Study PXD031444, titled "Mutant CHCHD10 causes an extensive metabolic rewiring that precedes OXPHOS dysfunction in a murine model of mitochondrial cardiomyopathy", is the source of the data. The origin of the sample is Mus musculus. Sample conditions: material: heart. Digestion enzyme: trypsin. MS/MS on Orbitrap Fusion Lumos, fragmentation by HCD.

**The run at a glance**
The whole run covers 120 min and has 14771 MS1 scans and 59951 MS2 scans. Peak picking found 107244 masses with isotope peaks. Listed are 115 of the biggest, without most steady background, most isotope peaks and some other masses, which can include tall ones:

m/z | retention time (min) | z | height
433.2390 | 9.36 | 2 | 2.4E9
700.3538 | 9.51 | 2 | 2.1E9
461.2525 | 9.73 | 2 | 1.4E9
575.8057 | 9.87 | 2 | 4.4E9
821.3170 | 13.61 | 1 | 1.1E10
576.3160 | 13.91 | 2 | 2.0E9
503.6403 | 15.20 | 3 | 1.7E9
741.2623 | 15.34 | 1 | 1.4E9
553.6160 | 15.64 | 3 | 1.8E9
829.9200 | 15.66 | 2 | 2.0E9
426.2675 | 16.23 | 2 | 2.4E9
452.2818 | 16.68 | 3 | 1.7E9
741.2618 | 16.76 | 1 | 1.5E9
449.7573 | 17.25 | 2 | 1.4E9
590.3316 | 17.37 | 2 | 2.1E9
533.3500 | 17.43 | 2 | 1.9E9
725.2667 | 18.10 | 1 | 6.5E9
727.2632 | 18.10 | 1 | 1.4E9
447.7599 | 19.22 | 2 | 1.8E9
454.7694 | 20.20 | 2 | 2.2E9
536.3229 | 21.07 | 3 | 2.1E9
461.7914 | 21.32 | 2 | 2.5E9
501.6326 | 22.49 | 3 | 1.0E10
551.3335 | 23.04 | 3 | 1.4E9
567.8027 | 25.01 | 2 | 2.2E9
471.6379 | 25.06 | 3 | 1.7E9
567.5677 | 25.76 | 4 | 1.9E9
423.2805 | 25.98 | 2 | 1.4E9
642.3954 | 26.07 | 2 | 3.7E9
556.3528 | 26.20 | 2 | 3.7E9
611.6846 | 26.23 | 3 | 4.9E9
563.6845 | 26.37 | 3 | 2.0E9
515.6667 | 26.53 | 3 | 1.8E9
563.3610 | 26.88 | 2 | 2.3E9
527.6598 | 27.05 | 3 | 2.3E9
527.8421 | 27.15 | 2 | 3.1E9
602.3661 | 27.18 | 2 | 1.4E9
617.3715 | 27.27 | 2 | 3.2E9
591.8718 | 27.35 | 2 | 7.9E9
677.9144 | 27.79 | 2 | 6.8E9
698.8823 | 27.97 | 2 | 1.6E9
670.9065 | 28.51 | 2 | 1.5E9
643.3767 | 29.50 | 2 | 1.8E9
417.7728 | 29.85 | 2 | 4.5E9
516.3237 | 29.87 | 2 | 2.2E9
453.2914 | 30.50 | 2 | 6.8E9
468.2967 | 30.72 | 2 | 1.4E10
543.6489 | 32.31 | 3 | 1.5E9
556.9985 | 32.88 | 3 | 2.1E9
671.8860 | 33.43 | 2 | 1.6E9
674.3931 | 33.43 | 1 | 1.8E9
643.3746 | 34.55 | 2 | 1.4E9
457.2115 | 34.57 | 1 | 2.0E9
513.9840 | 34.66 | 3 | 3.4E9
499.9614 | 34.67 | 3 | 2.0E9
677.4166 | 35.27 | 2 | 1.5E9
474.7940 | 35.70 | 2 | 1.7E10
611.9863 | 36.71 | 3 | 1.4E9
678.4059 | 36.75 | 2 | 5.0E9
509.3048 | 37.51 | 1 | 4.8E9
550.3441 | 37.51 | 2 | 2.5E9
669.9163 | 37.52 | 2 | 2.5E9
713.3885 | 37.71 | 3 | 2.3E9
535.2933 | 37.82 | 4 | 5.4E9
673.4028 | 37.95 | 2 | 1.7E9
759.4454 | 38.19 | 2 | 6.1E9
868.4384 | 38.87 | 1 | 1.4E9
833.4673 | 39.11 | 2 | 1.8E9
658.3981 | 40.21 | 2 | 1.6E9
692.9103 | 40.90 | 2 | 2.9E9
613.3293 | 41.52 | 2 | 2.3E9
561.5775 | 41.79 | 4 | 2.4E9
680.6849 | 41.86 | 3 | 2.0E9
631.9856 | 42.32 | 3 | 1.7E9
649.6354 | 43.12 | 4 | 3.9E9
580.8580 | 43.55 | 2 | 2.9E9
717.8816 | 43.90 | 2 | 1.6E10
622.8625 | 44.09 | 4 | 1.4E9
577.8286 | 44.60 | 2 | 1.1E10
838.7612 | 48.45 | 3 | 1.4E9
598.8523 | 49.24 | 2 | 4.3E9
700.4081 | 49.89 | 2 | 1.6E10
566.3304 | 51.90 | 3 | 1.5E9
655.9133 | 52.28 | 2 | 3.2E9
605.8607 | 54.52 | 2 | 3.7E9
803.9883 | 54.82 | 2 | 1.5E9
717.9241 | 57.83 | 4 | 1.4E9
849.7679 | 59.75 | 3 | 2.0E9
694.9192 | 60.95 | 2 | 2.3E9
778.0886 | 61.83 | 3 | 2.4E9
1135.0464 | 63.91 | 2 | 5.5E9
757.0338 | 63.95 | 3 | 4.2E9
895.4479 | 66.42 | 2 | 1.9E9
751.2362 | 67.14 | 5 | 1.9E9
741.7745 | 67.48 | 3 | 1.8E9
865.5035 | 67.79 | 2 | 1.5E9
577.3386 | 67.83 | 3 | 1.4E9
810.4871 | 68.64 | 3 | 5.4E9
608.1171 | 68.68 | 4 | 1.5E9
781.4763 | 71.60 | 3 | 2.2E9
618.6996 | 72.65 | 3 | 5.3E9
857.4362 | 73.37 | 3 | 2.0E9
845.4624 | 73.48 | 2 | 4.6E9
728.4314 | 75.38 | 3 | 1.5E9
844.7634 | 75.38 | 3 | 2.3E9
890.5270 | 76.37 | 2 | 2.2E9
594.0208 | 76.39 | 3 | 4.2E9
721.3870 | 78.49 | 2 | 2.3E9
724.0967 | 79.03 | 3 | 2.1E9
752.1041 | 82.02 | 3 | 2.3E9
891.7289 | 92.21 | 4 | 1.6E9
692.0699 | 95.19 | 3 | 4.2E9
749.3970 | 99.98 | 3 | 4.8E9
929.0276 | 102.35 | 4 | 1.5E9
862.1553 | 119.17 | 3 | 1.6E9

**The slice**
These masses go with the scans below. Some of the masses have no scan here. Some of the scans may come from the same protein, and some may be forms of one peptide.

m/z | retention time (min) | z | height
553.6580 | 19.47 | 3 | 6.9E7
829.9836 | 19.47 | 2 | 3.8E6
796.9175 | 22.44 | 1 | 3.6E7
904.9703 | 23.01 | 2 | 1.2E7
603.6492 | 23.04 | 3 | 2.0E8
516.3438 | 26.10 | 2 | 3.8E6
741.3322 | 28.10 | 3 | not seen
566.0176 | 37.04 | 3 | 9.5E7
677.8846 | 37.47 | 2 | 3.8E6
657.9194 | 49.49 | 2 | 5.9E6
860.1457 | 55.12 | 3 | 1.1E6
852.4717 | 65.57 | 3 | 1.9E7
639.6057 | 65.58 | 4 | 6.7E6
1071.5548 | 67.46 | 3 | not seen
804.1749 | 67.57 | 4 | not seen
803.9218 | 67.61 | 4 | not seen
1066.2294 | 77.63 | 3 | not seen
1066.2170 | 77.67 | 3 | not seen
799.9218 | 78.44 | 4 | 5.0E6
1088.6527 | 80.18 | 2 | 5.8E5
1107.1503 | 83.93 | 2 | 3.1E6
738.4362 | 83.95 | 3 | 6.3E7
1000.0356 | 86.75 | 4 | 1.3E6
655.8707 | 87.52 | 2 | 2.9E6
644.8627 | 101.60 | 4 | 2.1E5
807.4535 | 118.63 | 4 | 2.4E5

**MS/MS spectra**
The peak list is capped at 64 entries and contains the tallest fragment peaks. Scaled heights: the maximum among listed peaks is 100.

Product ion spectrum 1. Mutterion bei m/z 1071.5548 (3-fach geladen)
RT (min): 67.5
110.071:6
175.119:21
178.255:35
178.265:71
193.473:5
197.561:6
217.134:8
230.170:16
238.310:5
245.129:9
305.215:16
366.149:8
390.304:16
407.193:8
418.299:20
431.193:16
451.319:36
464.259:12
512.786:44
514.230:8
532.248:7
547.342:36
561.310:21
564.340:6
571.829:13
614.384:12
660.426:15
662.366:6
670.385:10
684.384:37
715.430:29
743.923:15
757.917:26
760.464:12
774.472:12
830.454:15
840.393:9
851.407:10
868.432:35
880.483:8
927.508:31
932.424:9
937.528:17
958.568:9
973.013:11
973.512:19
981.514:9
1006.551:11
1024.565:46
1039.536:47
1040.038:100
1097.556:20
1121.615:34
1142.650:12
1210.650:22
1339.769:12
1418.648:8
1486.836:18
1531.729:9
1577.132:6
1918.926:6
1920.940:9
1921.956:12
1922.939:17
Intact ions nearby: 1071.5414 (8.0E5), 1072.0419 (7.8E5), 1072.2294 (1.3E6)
Ion assignments:
451.319,y1 +K[TMTpro]
614.384,y2 +Y
715.430,y3 +T
830.454,y4 +D
927.508,y5 +P
464.259,y5^2
1024.565,y6 +P
512.786,y6^2
1121.615,y7 +P
561.310,y7^2
760.464,b4
958.568,b6 +PT
1142.650,b8 +PS
571.829,b8^2
684.384,b10^2 +PQ
757.917,b11^2 +F
973.013,b15^2
1006.551,y6-18
407.193,internal PPPD
431.193,internal PFAD
305.215,tag ion
973.512,b15^2 M+1
Best match: [TMTpro]-VRAEPTPSPQFPFADM[Oxidation]PPPDTYK[TMTpro] (very high)
Source protein: Titin (Ttn, A2ASS6)

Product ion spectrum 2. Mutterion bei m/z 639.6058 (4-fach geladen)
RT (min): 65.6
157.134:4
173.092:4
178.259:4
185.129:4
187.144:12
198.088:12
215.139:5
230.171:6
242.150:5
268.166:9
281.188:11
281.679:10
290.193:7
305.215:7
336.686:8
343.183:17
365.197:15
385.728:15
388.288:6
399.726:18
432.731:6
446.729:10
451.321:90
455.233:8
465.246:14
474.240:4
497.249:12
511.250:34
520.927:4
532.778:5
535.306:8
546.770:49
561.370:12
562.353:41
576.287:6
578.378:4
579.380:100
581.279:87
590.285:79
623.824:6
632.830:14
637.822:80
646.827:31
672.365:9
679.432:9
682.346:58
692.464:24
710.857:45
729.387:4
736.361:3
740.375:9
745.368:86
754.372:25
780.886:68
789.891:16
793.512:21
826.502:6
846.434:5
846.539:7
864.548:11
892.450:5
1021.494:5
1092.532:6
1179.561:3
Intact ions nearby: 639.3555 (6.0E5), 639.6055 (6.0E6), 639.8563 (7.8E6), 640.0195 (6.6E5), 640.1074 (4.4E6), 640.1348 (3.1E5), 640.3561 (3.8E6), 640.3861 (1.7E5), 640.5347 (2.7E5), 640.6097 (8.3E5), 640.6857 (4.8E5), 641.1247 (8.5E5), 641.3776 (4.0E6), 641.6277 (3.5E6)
Ion assignments:
451.321,y1 +K[TMTpro]
579.380,y2 +Q
290.193,y2^2
692.464,y3 +L
793.512,y4 +T
864.548,y5 +A
535.306,b2 +[TMTpro]-TE
672.365,b3 +H
336.686,b3^2
729.387,b4 +G
365.197,b4^2
892.450,b5 +Y
446.729,b5^2
1021.494,b6 +E
511.250,b6^2
1092.532,b7 +A
546.770,b7^2
1179.561,b8 +S
590.285,b8^2
646.827,b9^2 +I
682.346,b10^2 +A
710.857,b11^2 +G
754.372,b12^2 +S
789.891,b13^2 +A
846.434,b14^2 +I
561.370,y2-18
562.353,y2-17
281.679,y2-17^2
846.539,y5-18
581.279,b8-18^2
637.822,b9-18^2
745.368,b12-18^2
780.886,b13-18^2
157.134,internal IA-28
173.092,internal AT
185.129,internal IA
187.144,internal TL-28
215.139,internal TL
242.150,internal LQ
305.215,tag ion
Best match: [TMTpro]-TEHGYEASIAGSAIATLQK[TMTpro] (very high)
Source protein: Titin (Ttn, A2ASS6)

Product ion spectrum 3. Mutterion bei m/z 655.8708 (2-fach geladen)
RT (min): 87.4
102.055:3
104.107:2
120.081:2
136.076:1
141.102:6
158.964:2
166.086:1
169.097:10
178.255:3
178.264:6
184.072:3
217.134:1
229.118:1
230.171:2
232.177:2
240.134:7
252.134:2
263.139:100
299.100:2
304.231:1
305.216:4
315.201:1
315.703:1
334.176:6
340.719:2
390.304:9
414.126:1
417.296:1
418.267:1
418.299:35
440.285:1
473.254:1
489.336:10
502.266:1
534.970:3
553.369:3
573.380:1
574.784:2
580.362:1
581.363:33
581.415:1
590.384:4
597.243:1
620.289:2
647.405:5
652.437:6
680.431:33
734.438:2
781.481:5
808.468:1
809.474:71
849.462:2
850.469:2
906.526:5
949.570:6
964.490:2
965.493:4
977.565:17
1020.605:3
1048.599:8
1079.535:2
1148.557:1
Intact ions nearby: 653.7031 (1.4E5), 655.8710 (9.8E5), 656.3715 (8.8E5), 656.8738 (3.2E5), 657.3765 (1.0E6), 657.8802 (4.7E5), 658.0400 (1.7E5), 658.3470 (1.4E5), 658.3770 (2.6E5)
Ion assignments:
166.086,y1 +F
263.139,y2 +P
334.176,y3 +A
502.266,y5 +PA
418.299,b1 +[TMTpro]-L
581.363,b2 +Y
680.431,b3 +V
809.474,b4 +E
906.526,b5 +P
977.565,b6 +A
1048.599,b7 +A
390.304,a1
553.369,a2
652.437,a3
781.481,a4
949.570,a6
1020.605,a7
141.102,internal PA-28
169.097,internal PA
229.118,internal VE
240.134,internal PAA
102.055,immonium E
120.081,immonium F
136.076,immonium Y
305.216,tag ion
Best match: [TMTpro]-LYVEPAAPF (very high)
Source protein: Titin (Ttn, A2ASS6)

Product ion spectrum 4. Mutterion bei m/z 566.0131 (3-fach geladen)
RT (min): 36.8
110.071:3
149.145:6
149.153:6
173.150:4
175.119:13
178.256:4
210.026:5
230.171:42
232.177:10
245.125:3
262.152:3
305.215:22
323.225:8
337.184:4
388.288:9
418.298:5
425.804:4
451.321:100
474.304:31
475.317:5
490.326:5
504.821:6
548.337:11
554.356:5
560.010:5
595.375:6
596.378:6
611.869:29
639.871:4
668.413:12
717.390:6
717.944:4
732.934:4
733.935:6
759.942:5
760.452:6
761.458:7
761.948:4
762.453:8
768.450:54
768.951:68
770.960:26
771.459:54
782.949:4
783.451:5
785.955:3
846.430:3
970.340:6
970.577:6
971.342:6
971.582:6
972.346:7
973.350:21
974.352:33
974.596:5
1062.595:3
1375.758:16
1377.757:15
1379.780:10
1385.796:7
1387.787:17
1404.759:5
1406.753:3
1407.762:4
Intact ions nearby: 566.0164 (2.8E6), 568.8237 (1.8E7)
Ion assignments:
175.119,y1 +R
262.152,y2 +S
474.304,y4 +LV
717.390,y6 +QD
846.430,y7 +E
639.871,y8^2 +K[TMTpro]
418.298,b1 +[TMTpro]-I
425.804,b2^2 +K[TMTpro]
490.326,b3^2 +E
554.356,b4^2 +Q
611.869,b5^2 +D
668.413,b6^2 +L
717.944,b7^2 +V
761.458,b8^2 +S
245.125,y2-17
560.010,parent-18^3
305.215,tag ion
Best match: [TMTpro]-IK[TMTpro]EQDLVSR (very high)
Source protein: Titin (Ttn, A2ASS6)

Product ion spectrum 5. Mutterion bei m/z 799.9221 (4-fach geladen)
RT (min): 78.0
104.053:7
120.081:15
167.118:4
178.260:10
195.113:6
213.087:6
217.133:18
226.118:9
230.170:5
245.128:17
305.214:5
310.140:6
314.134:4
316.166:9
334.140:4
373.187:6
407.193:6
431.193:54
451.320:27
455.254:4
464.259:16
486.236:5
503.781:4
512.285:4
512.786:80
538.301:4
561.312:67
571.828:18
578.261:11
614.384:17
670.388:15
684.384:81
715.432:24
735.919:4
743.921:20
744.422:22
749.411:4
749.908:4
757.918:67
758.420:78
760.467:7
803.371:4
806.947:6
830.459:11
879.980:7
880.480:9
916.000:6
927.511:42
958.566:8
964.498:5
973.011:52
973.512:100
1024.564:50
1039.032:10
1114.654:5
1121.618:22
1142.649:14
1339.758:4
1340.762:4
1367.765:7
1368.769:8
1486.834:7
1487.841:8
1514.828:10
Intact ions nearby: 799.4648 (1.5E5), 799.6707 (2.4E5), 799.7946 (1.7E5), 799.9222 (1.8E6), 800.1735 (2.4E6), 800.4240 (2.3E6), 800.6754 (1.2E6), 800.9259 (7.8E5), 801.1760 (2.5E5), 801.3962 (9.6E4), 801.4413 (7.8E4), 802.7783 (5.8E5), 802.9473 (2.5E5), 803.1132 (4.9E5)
Against scan 1, the neutral mass is about 15.98 Da lighter. Recurring here: that scan's y3, y4, y5, y5^2, y6, y6^2, y7 and y7^2.
Ion assignments:
451.320,y1 +K[TMTpro]
614.384,y2 +Y
715.432,y3 +T
830.459,y4 +D
927.511,y5 +P
464.259,y5^2
1024.564,y6 +P
512.786,y6^2
1121.618,y7 +P
561.312,y7^2
760.467,b4
958.566,b6 +PT
1142.649,b8 +PS
571.828,b8^2
1367.765,b10 +PQ
684.384,b10^2
1514.828,b11 +F
757.918,b11^2
879.980,b13^2 +PF
973.011,b15^2 +AD
455.254,y5-18^2
503.781,y6-18^2
749.411,b11-17^2
964.498,b15-17^2
1114.654,a8
1339.758,a10
1486.834,a11
167.118,internal PP-28
195.113,internal PP
213.087,internal PD
217.133,internal FP-28
226.118,internal PQ
245.128,internal FP
310.140,internal PPD
314.134,internal PDT
316.166,internal PFA
334.140,internal FAD
373.187,internal PQF
407.193,internal PPPD
431.193,internal PFAD
104.053,immonium M
120.081,immonium F
305.214,tag ion
749.908,b11-17^2 M+1
758.420,b11^2 M+1
880.480,b13^2 M+1
973.512,b15^2 M+1
1340.762,a10 M+1
1368.769,b10 M+1
1487.841,a11 M+1
Best match: [TMTpro]-VRAEPTPSPQFPFADMPPPDTYK[TMTpro] (very high)
Source protein: Titin (Ttn, A2ASS6)

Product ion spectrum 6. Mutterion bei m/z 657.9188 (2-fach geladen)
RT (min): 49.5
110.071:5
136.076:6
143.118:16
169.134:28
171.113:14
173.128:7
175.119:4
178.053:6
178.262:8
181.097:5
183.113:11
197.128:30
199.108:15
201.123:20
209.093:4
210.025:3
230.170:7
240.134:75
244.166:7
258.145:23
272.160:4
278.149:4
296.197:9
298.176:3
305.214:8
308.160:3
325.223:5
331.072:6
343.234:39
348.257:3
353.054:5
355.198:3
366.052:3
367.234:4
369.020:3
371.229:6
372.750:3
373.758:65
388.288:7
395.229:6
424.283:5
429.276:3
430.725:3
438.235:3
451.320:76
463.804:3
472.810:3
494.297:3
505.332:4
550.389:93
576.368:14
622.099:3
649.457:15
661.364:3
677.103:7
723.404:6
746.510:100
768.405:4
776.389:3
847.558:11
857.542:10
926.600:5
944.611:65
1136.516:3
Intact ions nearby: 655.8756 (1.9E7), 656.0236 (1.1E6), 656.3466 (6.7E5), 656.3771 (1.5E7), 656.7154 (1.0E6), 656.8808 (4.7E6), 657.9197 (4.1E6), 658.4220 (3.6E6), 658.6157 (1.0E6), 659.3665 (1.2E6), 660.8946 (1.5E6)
Ion assignments:
451.320,y1 +K[TMTpro]
550.389,y2 +V
649.457,y3 +V
746.510,y4 +P
847.558,y5 +T
424.283,y5^2
944.611,y6 +P
472.810,y6^2
201.123,b2 +VT
258.145,b3 +G
371.229,b4 +I
926.600,y6-18
463.804,y6-18^2
183.113,b2-18
240.134,b3-18
173.128,a2
343.234,a4
143.118,internal GI-28
169.134,internal PV-28
171.113,internal GI
181.097,internal PT-18
197.128,internal PV
199.108,internal PT
272.160,internal TGI
296.197,internal PVV
298.176,internal TPV
395.229,internal PTPV
494.297,internal PTPVV
305.214,tag ion
Best match: VTGIPTPVVK[TMTpro] (very high)
Source protein: Titin (Ttn, A2ASS6)

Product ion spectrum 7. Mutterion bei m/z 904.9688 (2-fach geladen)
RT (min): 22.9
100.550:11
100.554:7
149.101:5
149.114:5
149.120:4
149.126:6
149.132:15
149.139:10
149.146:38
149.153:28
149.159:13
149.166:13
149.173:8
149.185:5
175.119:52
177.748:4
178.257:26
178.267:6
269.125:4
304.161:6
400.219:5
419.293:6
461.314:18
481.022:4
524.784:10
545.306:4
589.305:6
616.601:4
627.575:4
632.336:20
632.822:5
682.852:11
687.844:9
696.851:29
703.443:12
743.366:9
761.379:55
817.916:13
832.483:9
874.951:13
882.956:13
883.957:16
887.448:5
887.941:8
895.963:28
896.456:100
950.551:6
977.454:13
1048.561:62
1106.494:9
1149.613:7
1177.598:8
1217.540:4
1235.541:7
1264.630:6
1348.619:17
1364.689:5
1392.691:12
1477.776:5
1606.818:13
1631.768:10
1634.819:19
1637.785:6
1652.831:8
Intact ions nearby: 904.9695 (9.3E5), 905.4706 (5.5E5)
Ion assignments:
175.119,y1 +R
304.161,y2 +E
545.306,y4 +QL
632.336,y5 +S
761.379,y6 +E
977.454,y8 +TD
1106.494,y9 +E
1235.541,y10 +E
1348.619,y11 +L
461.314,b1 +[TMTpro]-R
703.443,b3 +LE
832.483,b4 +E
1048.561,b6 +TD
524.784,b6^2
1177.598,b7 +E
589.305,b7^2
1264.630,b8 +S
632.822,b8^2
1392.691,b9 +Q
696.851,b9^2
1634.819,b11 +LE
817.916,b11^2
400.219,y3-17
743.366,y6-18
1217.540,y10-18
687.844,b9-18^2
1149.613,a7
1364.689,a9
1606.818,a11
895.963,parent-18^2
896.456,parent-17^2
Best match: [TMTpro]-RLEETDESQLER (very high)
Source protein: Titin (Ttn, A2ASS6)

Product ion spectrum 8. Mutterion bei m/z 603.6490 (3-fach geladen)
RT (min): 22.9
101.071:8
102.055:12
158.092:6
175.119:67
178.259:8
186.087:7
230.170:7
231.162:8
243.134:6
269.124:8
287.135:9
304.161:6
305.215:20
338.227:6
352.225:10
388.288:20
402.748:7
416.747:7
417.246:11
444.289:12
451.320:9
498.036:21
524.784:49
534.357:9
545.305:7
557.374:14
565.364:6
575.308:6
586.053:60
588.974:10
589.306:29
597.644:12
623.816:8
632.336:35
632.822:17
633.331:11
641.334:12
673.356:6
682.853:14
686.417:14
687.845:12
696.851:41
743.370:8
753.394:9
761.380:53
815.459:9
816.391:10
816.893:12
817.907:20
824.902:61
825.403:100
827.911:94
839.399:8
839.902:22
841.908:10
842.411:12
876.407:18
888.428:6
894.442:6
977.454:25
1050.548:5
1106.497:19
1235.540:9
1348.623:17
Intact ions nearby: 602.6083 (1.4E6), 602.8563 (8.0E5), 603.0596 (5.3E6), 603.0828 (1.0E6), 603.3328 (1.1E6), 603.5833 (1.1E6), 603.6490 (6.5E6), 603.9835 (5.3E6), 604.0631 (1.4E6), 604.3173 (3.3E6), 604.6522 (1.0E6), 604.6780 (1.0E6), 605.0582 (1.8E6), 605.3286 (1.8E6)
Same neutral mass as scan 7, at another charge and at about the same time. Shared peaks include scan 7's y2, y4, y5, y6, y8, y9, y10 and y11.
Ion assignments:
175.119,y1 +R
304.161,y2 +E
417.246,y3 +L
545.305,y4 +Q
632.336,y5 +S
761.380,y6 +E
876.407,y7 +D
977.454,y8 +T
1106.497,y9 +E
1235.540,y10 +E
1348.623,y11 +L
231.162,b1^2 +[TMTpro]-R
352.225,b3^2 +LE
416.747,b4^2 +E
524.784,b6^2 +TD
589.306,b7^2 +E
632.822,b8^2 +S
696.851,b9^2 +Q
753.394,b10^2 +L
817.907,b11^2 +E
158.092,y1-17
287.135,y2-17
743.370,y6-18
557.374,b2-17
686.417,b3-17
815.459,b4-17
623.816,b8-18^2
687.845,b9-18^2
597.644,parent-18^3
243.134,internal LE
101.071,immonium Q
102.055,immonium E
305.215,tag ion
Best match: [TMTpro]-RLEETDESQLER (very high)
Source protein: Titin (Ttn, A2ASS6)

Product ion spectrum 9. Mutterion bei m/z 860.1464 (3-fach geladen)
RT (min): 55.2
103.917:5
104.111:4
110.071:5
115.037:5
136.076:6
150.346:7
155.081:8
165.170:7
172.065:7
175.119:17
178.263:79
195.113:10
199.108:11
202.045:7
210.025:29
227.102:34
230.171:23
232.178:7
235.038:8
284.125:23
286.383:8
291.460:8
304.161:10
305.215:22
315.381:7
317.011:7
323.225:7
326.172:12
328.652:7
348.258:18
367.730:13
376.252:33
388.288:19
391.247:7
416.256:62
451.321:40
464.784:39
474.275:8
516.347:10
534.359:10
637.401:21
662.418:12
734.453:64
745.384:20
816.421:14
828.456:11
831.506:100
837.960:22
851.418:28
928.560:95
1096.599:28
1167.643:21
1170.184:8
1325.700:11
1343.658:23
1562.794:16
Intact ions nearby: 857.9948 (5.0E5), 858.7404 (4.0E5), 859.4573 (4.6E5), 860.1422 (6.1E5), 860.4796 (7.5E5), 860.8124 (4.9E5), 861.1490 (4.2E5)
Ion assignments:
451.321,y1 +K[TMTpro]
637.401,y2 +W
734.453,y3 +P
367.730,y3^2
831.506,y4 +P
416.256,y4^2
928.560,y5 +P
464.784,y5^2
534.359,b2 +K[TMTpro]T
662.418,b3 +Q
1096.599,b7
1167.643,b8 +A
1325.700,b10 +TG
516.347,b2-18
474.275,b6-18^2
155.081,internal GP
195.113,internal PP
199.108,internal PE-28
227.102,internal PE
284.125,internal GPE
326.172,internal PEV
305.215,tag ion
Best match: K[TMTpro]TQTTTMATGPEVPPPWK[TMTpro] (high) / [TMTpro]-KTQTTTMATGPEVPPPWK[TMTpro] (very low)
Source protein: Titin (Ttn, A2ASS6)

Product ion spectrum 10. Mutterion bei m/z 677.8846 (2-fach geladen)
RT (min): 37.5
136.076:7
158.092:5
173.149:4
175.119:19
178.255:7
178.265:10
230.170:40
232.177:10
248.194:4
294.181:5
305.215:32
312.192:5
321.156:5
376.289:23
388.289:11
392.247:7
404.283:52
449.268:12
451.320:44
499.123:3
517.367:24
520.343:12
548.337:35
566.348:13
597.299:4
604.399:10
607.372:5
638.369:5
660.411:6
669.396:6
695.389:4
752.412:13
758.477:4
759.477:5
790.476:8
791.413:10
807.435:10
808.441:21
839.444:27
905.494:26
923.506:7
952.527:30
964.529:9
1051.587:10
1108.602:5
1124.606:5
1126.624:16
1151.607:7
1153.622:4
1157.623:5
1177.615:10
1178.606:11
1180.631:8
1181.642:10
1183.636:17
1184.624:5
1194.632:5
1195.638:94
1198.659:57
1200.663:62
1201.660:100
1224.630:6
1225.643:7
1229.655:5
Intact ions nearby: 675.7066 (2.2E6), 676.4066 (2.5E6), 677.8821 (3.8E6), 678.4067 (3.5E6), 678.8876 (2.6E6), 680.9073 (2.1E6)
Ion assignments:
175.119,y1 +R
597.299,y5
807.435,y7 +PL
392.247,b1 +[TMTpro]-S
449.268,b2 +G
548.337,b3 +V
758.477,b5 +PL
158.092,y1-17
321.156,y2-17
520.343,a3
136.076,immonium Y
305.215,tag ion
Best match: [TMTpro]-SGVPLTTGYR (high)
Source protein: Titin (Ttn, A2ASS6)
Probably mixed in: [TMTpro]-VLSGEDK[TMTpro], charge 2, m/z 678.41; its peaks: y1 451.320, b2 517.367, y2 566.348, b3 604.399, y3 695.389, y4 752.412, y5 839.444, b6 905.494, y6 952.527

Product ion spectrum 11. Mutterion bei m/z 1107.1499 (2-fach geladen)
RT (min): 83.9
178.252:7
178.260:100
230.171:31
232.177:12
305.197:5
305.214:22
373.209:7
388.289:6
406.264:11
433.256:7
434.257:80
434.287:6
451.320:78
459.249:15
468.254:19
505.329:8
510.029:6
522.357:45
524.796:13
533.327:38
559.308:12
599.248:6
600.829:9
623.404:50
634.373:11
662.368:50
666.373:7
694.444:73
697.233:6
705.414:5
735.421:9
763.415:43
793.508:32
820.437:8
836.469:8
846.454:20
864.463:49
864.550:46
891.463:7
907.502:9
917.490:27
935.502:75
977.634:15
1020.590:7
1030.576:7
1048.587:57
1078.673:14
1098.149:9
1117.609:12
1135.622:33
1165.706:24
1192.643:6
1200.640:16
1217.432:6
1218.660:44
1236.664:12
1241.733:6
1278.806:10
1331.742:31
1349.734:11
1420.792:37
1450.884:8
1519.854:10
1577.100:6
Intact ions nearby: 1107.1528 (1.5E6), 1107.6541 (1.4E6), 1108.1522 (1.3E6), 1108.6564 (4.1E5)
Ion assignments:
451.320,y1 +K[TMTpro]
522.357,y2 +A
623.404,y3 +T
694.444,y4 +A
793.508,y5 +V
864.550,y6 +A
977.634,y7 +I
1078.673,y8 +T
1165.706,y9 +S
1278.806,y10 +L
1450.884,y12 +TA
434.257,b1 +[TMTpro]-E
533.327,b2 +V
662.368,b3 +E
763.415,b4 +T
864.463,b5 +T
935.502,b6 +A
1048.587,b7 +L
1135.622,b8 +S
1236.664,b9 +T
1349.734,b10 +I
1420.792,b11 +A
1519.854,b12 +V
434.287,y1-17
846.454,b5-18
917.490,b6-18
1030.576,b7-18
1117.609,b8-18
1218.660,b9-18
1331.742,b10-18
406.264,a1
505.329,a2
634.373,a3
735.421,a4
836.469,a5
907.502,a6
1020.590,a7
1098.149,parent-18^2
373.209,internal TALS
305.214,tag ion
Best match: [TMTpro]-EVETTALSTIAVATAK[TMTpro] (very high)
Source protein: Titin (Ttn, A2ASS6)

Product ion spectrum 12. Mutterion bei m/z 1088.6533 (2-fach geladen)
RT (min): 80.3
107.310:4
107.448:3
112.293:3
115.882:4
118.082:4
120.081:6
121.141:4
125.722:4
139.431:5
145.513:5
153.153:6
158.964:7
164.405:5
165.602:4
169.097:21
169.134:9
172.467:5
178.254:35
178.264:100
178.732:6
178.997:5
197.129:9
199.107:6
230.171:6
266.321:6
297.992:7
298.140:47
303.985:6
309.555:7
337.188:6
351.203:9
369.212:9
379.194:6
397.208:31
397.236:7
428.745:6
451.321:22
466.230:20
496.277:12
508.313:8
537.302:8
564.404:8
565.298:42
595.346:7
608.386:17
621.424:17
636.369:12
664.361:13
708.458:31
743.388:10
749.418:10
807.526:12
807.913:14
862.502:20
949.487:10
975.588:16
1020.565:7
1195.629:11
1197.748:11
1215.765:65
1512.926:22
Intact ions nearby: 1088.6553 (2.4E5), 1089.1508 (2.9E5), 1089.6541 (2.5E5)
Ion assignments:
451.321,y1 +K[TMTpro]
564.404,y2 +L
621.424,y3 +G
708.458,y4 +S
807.526,y5 +V
1215.765,y9
608.386,y9^2
1512.926,y12 +PVT
197.129,b2 +VP
565.298,b6
664.361,b7 +V
1197.748,y9-18
169.134,a2
537.302,a6
636.369,a7
298.140,internal PAE
337.188,internal PAPA
397.208,internal PAEV
466.230,internal PAPAE
508.313,internal PPTLV
595.346,internal PPTLVS
Best match: VPAPAEVPVTPPTLVSGLK[TMTpro] (very high)
Source protein: Titin (Ttn, A2ASS6)

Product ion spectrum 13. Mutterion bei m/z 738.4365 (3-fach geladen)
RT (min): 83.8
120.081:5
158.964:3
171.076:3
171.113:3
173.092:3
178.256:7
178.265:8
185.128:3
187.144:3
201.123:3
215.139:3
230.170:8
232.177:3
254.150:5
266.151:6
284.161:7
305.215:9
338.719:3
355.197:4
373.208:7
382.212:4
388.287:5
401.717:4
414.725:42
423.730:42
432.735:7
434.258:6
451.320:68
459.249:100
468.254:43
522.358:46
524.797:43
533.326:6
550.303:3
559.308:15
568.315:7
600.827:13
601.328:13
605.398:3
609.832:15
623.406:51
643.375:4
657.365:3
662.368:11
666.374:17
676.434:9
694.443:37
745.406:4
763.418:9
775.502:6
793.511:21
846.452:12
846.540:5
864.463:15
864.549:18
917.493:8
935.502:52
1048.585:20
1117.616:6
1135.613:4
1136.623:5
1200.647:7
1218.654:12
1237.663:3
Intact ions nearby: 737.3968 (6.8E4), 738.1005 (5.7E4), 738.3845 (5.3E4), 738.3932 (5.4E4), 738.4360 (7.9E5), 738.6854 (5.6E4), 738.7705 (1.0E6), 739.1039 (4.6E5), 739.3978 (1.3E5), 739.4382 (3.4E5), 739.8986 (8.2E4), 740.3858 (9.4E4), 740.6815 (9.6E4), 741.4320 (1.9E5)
Same neutral mass as scan 11, in a different charge state and at about the same time. Shared peaks include that scan's b7, b8, y1, y2, y3, y4, y5 and y6.
Ion assignments:
451.320,y1 +K[TMTpro]
522.358,y2 +A
623.406,y3 +T
694.443,y4 +A
793.511,y5 +V
864.549,y6 +A
434.258,b1 +[TMTpro]-E
533.326,b2 +V
662.368,b3 +E
763.418,b4 +T
864.463,b5 +T
935.502,b6 +A
1048.585,b7 +L
1135.613,b8 +S
605.398,y3-18
676.434,y4-18
338.719,y4-18^2
775.502,y5-18
846.540,y6-18
745.406,b4-18
846.452,b5-18
917.493,b6-18
1117.616,b8-18
1218.654,b9-18
171.113,internal AV
173.092,internal TA
185.128,internal AL
187.144,internal TI-28
201.123,internal LS
215.139,internal TI
373.208,internal TALS
305.215,tag ion
1136.623,b8 M+1
Best match: [TMTpro]-EVETTALSTIAVATAK[TMTpro] (very high)
Source protein: Titin (Ttn, A2ASS6)

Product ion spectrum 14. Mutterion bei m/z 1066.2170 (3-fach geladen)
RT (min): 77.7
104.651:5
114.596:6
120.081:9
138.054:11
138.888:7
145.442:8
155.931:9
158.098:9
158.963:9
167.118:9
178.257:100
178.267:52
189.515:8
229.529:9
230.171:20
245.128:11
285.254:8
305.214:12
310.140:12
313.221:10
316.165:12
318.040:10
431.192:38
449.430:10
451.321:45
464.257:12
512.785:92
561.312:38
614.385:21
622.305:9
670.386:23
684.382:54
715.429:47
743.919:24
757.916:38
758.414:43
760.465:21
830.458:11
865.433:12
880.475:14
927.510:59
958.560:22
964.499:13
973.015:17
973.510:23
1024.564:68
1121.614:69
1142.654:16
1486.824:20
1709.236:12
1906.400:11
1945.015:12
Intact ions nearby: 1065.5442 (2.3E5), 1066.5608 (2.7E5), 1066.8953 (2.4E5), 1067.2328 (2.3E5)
The same neutral mass as scan 5, in a different charge state and at about the same time. Shared peaks include that scan's y3, y4, y5, y5^2, y6, y6^2, y7 and y7^2.
Ion assignments:
451.321,y1 +K[TMTpro]
614.385,y2 +Y
715.429,y3 +T
830.458,y4 +D
927.510,y5 +P
464.257,y5^2
1024.564,y6 +P
512.785,y6^2
1121.614,y7 +P
561.312,y7^2
760.465,b4
958.560,b6 +PT
1142.654,b8 +PS
684.382,b10^2 +PQ
757.916,b11^2 +F
1945.015,b15
973.015,b15^2
964.499,b15-17^2
245.128,internal FP
310.140,internal PPD
316.165,internal PFA
431.192,internal PFAD
120.081,immonium F
305.214,tag ion
758.414,b11^2 M+1
973.510,b15^2 M+1
Best match: [TMTpro]-VRAEPTPSPQFPFADMPPPDTYK[TMTpro] (high)
Source protein: Titin (Ttn, A2ASS6)

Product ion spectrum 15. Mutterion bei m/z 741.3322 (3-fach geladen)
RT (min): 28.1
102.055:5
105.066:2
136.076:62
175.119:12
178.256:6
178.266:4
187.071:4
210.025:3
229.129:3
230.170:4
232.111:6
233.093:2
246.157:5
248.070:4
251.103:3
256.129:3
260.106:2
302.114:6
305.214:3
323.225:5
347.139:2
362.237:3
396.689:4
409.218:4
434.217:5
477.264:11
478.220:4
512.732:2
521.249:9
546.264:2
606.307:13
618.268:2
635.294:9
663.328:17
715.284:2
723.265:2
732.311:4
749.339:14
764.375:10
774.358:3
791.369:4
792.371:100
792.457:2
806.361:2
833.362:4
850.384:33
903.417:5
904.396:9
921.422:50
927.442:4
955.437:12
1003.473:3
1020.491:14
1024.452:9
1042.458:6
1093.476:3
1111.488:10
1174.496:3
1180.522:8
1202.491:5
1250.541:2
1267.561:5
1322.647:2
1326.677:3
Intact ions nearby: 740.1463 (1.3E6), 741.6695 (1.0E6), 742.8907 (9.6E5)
Ion assignments:
175.119,y1 +R
246.157,y2 +A
434.217,y4 +GM
521.249,y5 +S
635.294,y6 +N
749.339,y7 +N
850.384,y8 +T
921.422,y9 +A
1020.491,y10 +V
1180.522,y11 +C[Carbamidomethyl]
1267.561,y12 +S
362.237,b1 +[TMTpro]-G
477.264,b2 +D
606.307,b3 +E
663.328,b4 +G
792.371,b5 +E
955.437,b6 +Y
1042.458,b7 +S
1202.491,b8 +C[Carbamidomethyl]
229.129,y2-17
618.268,y6-17
732.311,y7-17
833.362,y8-17
903.417,y9-18
904.396,y9-17
1003.473,y10-17
774.358,b5-18
1024.452,b7-18
764.375,a5
927.442,a6
1174.496,a8
1111.488,parent^2
187.071,internal EG
232.111,internal C[Carbamidomethyl]V-28
233.093,internal YS-18
248.070,internal SC[Carbamidomethyl]
251.103,internal YS
260.106,internal C[Carbamidomethyl]V
347.139,internal SC[Carbamidomethyl]V
102.055,immonium E
136.076,immonium Y
305.214,tag ion
Best match: [TMTpro]-GDEGEYSC[Carbamidomethyl]VATNNSGMAR (very high)
Source protein: a variant or close relative of Titin (Ttn, A2ASS6)

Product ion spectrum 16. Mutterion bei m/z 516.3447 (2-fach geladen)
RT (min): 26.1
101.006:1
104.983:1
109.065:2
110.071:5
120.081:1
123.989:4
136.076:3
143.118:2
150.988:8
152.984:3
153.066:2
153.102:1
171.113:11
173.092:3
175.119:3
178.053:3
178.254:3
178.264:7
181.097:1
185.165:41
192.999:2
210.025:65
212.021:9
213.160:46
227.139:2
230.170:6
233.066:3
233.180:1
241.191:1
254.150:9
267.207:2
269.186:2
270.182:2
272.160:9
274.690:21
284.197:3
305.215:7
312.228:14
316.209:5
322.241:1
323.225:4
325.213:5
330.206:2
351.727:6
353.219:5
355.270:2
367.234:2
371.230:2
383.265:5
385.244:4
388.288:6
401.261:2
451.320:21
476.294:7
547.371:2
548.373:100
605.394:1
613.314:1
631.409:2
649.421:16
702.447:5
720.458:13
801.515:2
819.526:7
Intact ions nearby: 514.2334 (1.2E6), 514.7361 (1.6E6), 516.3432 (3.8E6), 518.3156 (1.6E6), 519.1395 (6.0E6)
Ion assignments:
451.320,y1 +K[TMTpro]
548.373,y2 +P
649.421,y3 +T
720.458,y4 +A
819.526,y5 +V
213.160,b2 +VI
312.228,b3 +V
383.265,b4 +A
631.409,y3-18
702.447,y4-18
351.727,y4-18^2
801.515,y5-18
401.261,y5-18^2
185.165,a2
355.270,a4
143.118,internal VA-28
171.113,internal VA
173.092,internal AT
254.150,internal VAT-18
272.160,internal VAT
284.197,internal IVA
385.244,internal IVAT
305.215,tag ion
Best match: VIVATPK[TMTpro] (very high)
Source protein: Titin (Ttn, A2ASS6)

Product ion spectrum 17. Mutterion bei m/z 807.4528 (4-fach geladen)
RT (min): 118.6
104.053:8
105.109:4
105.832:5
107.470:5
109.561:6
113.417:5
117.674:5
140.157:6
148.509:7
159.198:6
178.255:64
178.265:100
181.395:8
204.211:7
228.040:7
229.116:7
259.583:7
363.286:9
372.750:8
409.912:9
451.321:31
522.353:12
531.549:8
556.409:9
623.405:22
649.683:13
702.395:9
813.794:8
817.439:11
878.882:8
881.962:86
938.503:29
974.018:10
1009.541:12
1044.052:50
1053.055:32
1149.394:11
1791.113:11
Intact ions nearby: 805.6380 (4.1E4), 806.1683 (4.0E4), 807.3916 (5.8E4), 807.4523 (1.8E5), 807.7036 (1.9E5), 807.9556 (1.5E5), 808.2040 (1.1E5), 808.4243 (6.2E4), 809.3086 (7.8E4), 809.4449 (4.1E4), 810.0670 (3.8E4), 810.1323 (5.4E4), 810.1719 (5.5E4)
Ion assignments:
451.321,y1 +K[TMTpro]
522.353,y2 +A
623.405,y3 +T
702.395,b9^2
817.439,b11^2 +TE
881.962,b12^2 +E
938.503,b13^2 +I
974.018,b14^2 +A
1009.541,b15^2 +A
1053.055,b16^2 +S
1044.052,b16-18^2
104.053,immonium M
Best match: [TMTpro]-ITQETIRQETEEIAASMVVVATAK[TMTpro] (high)
Source protein: Titin (Ttn, A2ASS6)

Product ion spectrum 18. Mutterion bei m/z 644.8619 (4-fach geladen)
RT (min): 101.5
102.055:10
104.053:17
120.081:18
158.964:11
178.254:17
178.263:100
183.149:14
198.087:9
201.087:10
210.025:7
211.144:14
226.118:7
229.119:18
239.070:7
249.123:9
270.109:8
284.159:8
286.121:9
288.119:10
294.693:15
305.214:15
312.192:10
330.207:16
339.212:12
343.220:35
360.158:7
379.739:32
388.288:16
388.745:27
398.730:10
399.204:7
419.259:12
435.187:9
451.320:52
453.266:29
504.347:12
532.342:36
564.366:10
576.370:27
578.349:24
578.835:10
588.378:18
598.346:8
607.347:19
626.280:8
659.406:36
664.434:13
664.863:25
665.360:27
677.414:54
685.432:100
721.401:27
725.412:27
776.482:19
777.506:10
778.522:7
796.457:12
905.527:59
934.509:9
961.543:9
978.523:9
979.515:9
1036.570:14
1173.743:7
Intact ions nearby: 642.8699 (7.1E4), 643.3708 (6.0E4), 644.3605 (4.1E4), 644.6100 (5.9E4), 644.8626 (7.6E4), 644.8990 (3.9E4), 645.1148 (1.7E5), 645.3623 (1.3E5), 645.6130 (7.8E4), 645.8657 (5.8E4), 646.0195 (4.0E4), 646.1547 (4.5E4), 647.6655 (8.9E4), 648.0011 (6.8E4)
Ion assignments:
451.320,y1 +K[TMTpro]
588.378,y2 +H
294.693,y2^2
685.432,y3 +P
343.220,y3^2
578.835,y8^2
607.347,y9^2 +G
664.863,y10^2 +D
721.401,y11^2 +I
576.370,b3 +[TMTpro]-SIA
677.414,b4 +T
776.482,b5 +V
905.527,b6 +E
1036.570,b7 +M
598.346,y9-18^2
659.406,b4-18
183.149,internal LP-28
211.144,internal LP
229.119,internal VE
270.109,internal TGQ[Deamidated]-18
288.119,internal TGQ[Deamidated]
360.158,internal VEM
102.055,immonium E
104.053,immonium M
305.214,tag ion
665.360,y10^2 M+1
Best match: [TMTpro]-SIATVEMVIDGATGQ[Deamidated]LPHK[TMTpro] (high)
Source protein: Titin (Ttn, A2ASS6)

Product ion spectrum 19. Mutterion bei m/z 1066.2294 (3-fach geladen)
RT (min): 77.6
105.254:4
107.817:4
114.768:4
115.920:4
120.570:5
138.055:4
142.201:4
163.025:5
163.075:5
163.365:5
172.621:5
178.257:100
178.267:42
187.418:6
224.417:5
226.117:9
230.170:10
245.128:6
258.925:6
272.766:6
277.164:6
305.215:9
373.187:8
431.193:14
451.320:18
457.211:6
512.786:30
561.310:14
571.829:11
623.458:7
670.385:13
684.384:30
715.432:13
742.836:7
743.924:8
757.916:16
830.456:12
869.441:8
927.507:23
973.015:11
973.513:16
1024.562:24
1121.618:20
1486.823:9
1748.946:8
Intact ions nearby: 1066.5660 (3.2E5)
Same neutral mass as scan 5, at another charge and at about the same time. Recurring here: that scan's y1, y3, y4, y5, y6, y6^2, y7 and y7^2.
Ion assignments:
451.320,y1 +K[TMTpro]
715.432,y3 +TY
830.456,y4 +D
927.507,y5 +P
1024.562,y6 +P
512.786,y6^2
1121.618,y7 +P
561.310,y7^2
571.829,b8^2
684.384,b10^2 +PQ
757.916,b11^2 +F
973.015,b15^2
373.187,internal PQF
431.193,internal PFAD
305.215,tag ion
973.513,b15^2 M+1
Best match: [TMTpro]-VRAEPTPSPQFPFADMPPPDTYK[TMTpro] (high)
Source protein: Titin (Ttn, A2ASS6)

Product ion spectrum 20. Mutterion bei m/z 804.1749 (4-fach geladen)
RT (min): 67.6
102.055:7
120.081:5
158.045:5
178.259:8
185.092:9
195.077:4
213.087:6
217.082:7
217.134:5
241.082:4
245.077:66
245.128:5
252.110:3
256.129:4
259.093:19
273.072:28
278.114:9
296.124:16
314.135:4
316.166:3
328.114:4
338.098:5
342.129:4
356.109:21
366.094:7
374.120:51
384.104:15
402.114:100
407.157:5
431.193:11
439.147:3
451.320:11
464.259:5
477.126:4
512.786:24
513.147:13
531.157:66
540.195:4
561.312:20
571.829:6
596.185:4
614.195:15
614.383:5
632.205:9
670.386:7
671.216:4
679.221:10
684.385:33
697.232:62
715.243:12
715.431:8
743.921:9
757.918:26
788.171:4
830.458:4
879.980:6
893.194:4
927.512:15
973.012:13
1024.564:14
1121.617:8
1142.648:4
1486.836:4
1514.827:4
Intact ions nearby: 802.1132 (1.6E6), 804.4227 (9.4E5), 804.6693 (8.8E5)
Ion assignments:
451.320,y1 +K[TMTpro]
614.383,y2 +Y
715.431,y3 +T
830.458,y4 +D
927.512,y5 +P
464.259,y5^2
1024.564,y6 +P
512.786,y6^2
1121.617,y7 +P
561.312,y7^2
1142.648,b8
571.829,b8^2
684.385,b10^2 +PQ
1514.827,b11 +F
757.918,b11^2
879.980,b13^2 +PF
973.012,b15^2 +AD
1486.836,a11
296.124,internal PDT-18
314.135,internal PDT
316.166,internal PFA
431.193,internal PFAD
102.055,immonium E
120.081,immonium F
Best match: [TMTpro]-VRAEPTPSPQFPFADM[Oxidation]PPPDTYK[TMTpro] isolated at M+1 (very high)
Source protein: Titin (Ttn, A2ASS6)

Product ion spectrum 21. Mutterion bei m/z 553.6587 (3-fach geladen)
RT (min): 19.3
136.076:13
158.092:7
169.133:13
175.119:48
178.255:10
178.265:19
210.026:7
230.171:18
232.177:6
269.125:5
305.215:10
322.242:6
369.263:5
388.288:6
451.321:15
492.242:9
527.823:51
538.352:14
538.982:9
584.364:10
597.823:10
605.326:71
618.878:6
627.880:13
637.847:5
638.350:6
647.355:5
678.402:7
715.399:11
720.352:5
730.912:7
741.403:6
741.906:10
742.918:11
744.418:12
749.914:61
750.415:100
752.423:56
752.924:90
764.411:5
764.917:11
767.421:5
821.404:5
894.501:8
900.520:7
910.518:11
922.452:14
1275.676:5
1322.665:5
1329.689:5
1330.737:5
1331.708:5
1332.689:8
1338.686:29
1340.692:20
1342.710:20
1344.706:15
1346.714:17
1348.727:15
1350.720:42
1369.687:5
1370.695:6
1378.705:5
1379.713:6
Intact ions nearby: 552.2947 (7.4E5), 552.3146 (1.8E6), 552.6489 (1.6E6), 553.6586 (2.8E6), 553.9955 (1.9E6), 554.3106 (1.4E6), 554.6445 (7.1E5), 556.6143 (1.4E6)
Ion assignments:
175.119,y1 +R
492.242,y4 +STE
605.326,y5 +I
720.352,y6 +D
821.404,y7 +T
922.452,y8 +T
369.263,b1^2 +[TMTpro]-K[TMTpro]
527.823,b4^2 +TTD
584.364,b5^2 +I
627.880,b6^2 +S
678.402,b7^2 +T
742.918,b8^2 +E
158.092,y1-17
618.878,b6-18^2
305.215,tag ion
Best match: [TMTpro]-K[TMTpro]TTDISTER (very high)
Source protein: Titin (Ttn, A2ASS6)

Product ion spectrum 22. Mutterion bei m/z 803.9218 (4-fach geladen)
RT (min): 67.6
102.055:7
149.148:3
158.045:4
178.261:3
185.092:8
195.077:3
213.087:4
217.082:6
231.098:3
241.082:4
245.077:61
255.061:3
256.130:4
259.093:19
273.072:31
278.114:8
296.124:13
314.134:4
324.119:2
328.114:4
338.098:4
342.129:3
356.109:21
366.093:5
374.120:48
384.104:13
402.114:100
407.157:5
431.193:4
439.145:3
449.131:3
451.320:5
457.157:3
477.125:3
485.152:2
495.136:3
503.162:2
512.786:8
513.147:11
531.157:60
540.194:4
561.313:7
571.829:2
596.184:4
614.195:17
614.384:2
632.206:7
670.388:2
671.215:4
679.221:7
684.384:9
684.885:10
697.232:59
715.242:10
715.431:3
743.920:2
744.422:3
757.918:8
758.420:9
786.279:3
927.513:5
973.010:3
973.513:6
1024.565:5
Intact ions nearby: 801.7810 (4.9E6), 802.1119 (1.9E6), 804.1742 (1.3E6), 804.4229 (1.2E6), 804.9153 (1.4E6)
The same neutral mass as scan 1, in a different charge state and at about the same time. Shared peaks include that scan's b15^2, y1, y2, y3, y5, y6, y6^2 and y7^2.
Ion assignments:
451.320,y1 +K[TMTpro]
614.384,y2 +Y
715.431,y3 +T
927.513,y5 +PD
1024.565,y6 +P
512.786,y6^2
561.313,y7^2 +P
571.829,b8^2
684.384,b10^2 +PQ
757.918,b11^2 +F
973.010,b15^2
102.055,immonium E
684.885,b10^2 M+1
758.420,b11^2 M+1
973.513,b15^2 M+1
Best match: [TMTpro]-VRAEPTPSPQFPFADM[Oxidation]PPPDTYK[TMTpro] (high)
Source protein: Titin (Ttn, A2ASS6)

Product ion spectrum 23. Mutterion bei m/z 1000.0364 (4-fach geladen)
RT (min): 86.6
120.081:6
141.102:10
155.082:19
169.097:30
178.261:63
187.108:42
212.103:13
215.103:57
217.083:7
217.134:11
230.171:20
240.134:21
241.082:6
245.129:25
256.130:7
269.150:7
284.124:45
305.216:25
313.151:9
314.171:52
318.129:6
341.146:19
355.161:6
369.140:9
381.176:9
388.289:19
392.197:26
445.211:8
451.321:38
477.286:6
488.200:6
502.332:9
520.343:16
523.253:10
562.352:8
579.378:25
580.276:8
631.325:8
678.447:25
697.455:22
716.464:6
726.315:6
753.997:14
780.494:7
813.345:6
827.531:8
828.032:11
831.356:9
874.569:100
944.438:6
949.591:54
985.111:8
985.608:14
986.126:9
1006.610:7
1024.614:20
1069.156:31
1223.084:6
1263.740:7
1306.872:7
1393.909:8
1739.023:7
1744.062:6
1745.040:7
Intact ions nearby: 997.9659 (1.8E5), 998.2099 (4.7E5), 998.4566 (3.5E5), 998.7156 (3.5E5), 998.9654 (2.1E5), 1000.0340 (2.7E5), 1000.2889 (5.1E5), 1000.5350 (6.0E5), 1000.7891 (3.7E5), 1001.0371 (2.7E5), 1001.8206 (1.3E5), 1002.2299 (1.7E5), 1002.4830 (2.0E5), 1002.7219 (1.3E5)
Ion assignments:
451.321,y1 +K[TMTpro]
579.378,y2 +Q
678.447,y3 +V
874.569,y5 +PV
1306.872,y6 +K[TMTpro]
1393.909,y7 +S
697.455,y7^2
753.997,y8^2 +I
827.531,y9^2 +F
949.591,y11^2 +PF
985.111,y12^2 +A
1069.156,y14^2 +PA
215.103,b2 +DV
314.171,b3 +V
445.211,b4 +M
562.352,y2-17
831.356,b8-18
944.438,b9-18
187.108,a2
141.102,internal PA-28
155.082,internal GP
169.097,internal PA
212.103,internal GPG
217.083,internal TD
217.134,internal PF-28
240.134,internal PAA
245.129,internal PF
284.124,internal PGE
318.129,internal TDT
341.146,internal GPGE
355.161,internal GEPA
381.176,internal PGEP
392.197,internal PFF
488.200,internal TEEQ
502.332,internal SK[TMTpro]-18
520.343,internal SK[TMTpro]
523.253,internal PGEPAA
631.325,internal PAAPFF
716.464,internal SK[TMTpro]PV
780.494,internal FISK[TMTpro]
1024.614,internal PFFISK[TMTpro]
120.081,immonium F
305.216,tag ion
828.032,y9^2 M+1
985.608,y12^2 M+1
Best match: DVVMTDTSITEEQAGPGEPAAPFFISK[TMTpro]PVVQK[TMTpro] (high)
Source protein: Titin (Ttn, A2ASS6)

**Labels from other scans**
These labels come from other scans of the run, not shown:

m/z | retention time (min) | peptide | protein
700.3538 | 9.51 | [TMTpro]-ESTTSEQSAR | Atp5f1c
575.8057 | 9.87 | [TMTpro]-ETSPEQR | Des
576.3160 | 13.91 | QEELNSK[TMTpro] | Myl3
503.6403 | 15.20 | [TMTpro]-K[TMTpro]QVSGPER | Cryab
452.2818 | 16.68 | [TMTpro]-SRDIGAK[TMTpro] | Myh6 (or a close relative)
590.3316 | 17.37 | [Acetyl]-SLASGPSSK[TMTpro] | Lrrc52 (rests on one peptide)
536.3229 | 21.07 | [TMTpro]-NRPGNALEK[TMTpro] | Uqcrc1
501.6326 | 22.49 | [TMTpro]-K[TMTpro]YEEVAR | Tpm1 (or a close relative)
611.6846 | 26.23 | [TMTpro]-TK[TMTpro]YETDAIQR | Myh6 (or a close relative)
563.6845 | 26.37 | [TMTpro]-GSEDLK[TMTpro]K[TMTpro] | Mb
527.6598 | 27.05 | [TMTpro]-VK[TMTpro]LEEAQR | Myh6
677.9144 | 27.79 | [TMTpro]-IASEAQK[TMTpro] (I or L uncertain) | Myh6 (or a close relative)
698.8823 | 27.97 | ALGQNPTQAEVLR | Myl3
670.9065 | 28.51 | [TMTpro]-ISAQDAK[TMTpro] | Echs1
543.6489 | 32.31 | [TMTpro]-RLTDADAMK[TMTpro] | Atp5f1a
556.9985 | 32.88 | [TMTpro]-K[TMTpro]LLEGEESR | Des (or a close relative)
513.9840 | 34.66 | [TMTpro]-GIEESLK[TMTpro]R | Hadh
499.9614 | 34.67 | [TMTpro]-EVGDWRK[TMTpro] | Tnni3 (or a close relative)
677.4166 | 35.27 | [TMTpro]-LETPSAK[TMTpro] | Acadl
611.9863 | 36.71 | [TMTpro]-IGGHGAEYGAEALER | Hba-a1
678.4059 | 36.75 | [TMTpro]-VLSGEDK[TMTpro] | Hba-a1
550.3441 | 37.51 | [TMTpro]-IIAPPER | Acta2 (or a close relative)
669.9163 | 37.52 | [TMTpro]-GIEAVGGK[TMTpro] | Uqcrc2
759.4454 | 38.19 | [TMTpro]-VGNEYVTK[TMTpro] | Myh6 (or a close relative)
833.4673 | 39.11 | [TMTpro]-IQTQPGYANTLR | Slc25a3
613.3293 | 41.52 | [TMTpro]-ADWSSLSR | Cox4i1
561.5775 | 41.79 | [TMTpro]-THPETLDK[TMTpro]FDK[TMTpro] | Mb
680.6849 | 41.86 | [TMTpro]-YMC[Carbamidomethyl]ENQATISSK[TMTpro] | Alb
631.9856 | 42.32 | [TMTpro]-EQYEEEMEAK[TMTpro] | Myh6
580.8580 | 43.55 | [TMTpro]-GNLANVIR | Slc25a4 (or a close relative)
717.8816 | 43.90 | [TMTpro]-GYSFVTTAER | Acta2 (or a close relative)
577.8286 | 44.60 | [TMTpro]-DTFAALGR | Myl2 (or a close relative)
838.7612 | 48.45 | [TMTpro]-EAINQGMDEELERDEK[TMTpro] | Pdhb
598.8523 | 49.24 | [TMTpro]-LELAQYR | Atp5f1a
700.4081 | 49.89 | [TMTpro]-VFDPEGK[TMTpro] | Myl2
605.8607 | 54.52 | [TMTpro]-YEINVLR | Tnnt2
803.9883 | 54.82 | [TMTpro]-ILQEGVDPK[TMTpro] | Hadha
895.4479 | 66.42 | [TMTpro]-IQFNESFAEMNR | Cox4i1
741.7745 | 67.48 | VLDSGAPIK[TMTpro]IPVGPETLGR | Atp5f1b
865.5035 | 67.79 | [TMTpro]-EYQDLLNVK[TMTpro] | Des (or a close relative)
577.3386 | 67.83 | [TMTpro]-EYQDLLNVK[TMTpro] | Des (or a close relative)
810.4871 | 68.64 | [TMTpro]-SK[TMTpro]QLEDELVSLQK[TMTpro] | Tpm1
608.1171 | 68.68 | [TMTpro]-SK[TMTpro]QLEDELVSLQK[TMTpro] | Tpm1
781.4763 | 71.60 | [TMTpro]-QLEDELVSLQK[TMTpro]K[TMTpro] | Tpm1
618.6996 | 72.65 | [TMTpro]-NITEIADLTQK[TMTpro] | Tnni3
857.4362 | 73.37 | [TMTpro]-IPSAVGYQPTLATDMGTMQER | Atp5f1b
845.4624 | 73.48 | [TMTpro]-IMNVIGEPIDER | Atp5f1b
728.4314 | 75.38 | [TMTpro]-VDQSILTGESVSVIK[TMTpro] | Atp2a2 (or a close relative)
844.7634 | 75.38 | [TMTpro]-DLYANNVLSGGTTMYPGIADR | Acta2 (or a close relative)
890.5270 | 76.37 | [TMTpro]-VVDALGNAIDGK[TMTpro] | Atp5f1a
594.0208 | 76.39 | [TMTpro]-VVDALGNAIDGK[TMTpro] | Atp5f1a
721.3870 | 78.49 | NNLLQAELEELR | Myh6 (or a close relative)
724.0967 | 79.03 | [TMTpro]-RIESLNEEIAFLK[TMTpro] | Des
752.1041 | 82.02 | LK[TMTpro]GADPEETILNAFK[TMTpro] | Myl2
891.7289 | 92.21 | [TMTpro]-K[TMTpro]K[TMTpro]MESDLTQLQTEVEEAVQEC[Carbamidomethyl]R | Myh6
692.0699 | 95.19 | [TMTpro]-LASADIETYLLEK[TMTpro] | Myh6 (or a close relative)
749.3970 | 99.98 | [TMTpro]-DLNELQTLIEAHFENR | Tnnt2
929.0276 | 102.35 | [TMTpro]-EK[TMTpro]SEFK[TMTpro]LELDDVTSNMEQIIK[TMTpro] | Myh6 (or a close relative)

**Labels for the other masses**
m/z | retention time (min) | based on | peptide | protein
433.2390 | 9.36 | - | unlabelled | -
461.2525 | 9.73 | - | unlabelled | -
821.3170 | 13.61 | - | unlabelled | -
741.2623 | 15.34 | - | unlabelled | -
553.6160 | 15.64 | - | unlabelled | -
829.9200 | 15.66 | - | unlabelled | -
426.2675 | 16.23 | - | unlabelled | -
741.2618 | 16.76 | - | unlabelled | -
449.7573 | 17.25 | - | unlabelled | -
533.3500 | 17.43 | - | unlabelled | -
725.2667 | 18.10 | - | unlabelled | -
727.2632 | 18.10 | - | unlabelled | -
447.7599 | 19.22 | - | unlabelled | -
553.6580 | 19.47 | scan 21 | [TMTpro]-K[TMTpro]TTDISTER | Ttn
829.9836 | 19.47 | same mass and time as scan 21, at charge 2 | [TMTpro]-K[TMTpro]TTDISTER | Ttn
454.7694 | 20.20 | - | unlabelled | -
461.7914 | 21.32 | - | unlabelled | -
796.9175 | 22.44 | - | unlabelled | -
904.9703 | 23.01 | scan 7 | [TMTpro]-RLEETDESQLER | Ttn
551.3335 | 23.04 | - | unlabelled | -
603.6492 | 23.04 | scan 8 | [TMTpro]-RLEETDESQLER | Ttn
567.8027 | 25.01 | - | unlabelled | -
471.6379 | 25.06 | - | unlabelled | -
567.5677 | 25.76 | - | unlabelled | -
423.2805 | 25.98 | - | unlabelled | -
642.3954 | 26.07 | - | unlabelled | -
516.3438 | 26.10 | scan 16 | VIVATPK[TMTpro] | Ttn
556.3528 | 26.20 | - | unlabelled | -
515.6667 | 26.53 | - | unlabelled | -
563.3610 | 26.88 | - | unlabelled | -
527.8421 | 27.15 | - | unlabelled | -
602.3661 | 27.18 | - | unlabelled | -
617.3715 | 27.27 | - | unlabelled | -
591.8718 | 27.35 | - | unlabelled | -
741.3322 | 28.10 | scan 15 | [TMTpro]-GDEGEYSC[Carbamidomethyl]VATNNSGMAR | a variant or close relative of Ttn
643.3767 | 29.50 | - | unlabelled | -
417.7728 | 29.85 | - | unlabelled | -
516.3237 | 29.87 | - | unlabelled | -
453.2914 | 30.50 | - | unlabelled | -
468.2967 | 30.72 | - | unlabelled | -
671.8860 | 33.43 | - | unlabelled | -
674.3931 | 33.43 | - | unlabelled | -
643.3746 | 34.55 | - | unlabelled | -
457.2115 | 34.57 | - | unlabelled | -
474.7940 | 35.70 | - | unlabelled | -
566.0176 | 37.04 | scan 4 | [TMTpro]-IK[TMTpro]EQDLVSR | Ttn
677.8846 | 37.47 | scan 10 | [TMTpro]-SGVPLTTGYR | Ttn
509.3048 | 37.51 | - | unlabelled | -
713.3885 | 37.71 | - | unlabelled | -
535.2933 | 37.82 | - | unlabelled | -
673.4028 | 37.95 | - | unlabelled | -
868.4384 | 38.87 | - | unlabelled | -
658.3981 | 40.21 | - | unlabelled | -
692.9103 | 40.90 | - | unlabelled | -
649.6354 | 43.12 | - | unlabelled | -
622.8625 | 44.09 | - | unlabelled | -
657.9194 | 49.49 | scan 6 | VTGIPTPVVK[TMTpro] | Ttn
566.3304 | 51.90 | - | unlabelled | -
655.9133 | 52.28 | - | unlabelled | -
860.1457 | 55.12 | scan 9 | K[TMTpro]TQTTTMATGPEVPPPWK[TMTpro] (site uncertain) | Ttn
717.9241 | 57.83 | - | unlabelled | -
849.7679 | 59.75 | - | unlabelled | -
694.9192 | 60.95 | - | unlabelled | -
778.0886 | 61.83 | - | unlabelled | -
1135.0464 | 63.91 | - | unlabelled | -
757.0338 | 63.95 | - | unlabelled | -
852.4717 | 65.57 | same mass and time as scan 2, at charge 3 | [TMTpro]-TEHGYEASIAGSAIATLQK[TMTpro] | Ttn
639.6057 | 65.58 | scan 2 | [TMTpro]-TEHGYEASIAGSAIATLQK[TMTpro] | Ttn
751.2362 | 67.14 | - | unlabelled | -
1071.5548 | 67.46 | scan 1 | [TMTpro]-VRAEPTPSPQFPFADM[Oxidation]PPPDTYK[TMTpro] | Ttn
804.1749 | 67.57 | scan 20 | [TMTpro]-VRAEPTPSPQFPFADM[Oxidation]PPPDTYK[TMTpro] isolated at M+1 | Ttn
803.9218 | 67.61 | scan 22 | [TMTpro]-VRAEPTPSPQFPFADM[Oxidation]PPPDTYK[TMTpro] | Ttn
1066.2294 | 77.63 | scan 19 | [TMTpro]-VRAEPTPSPQFPFADMPPPDTYK[TMTpro] | Ttn
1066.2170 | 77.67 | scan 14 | [TMTpro]-VRAEPTPSPQFPFADMPPPDTYK[TMTpro] | Ttn
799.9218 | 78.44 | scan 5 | [TMTpro]-VRAEPTPSPQFPFADMPPPDTYK[TMTpro] | Ttn
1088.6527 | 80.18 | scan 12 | VPAPAEVPVTPPTLVSGLK[TMTpro] | Ttn
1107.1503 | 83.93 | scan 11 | [TMTpro]-EVETTALSTIAVATAK[TMTpro] | Ttn
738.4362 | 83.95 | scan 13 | [TMTpro]-EVETTALSTIAVATAK[TMTpro] | Ttn
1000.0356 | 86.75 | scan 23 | DVVMTDTSITEEQAGPGEPAAPFFISK[TMTpro]PVVQK[TMTpro] | Ttn
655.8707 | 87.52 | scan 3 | [TMTpro]-LYVEPAAPF | Ttn
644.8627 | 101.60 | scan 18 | [TMTpro]-SIATVEMVIDGATGQ[Deamidated]LPHK[TMTpro] | Ttn
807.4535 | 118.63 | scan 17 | [TMTpro]-ITQETIRQETEEIAASMVVVATAK[TMTpro] | Ttn
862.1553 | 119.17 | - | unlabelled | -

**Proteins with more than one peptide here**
- Scans 1, 2, 3, 4, 5, 6, 7, 8, 9, 10, 11, 12, 13, 14, 15, 16, 17, 18, 19, 20, 21, 22 and 23: 16 peptides of Titin (Ttn, A2ASS6) or of its close relatives.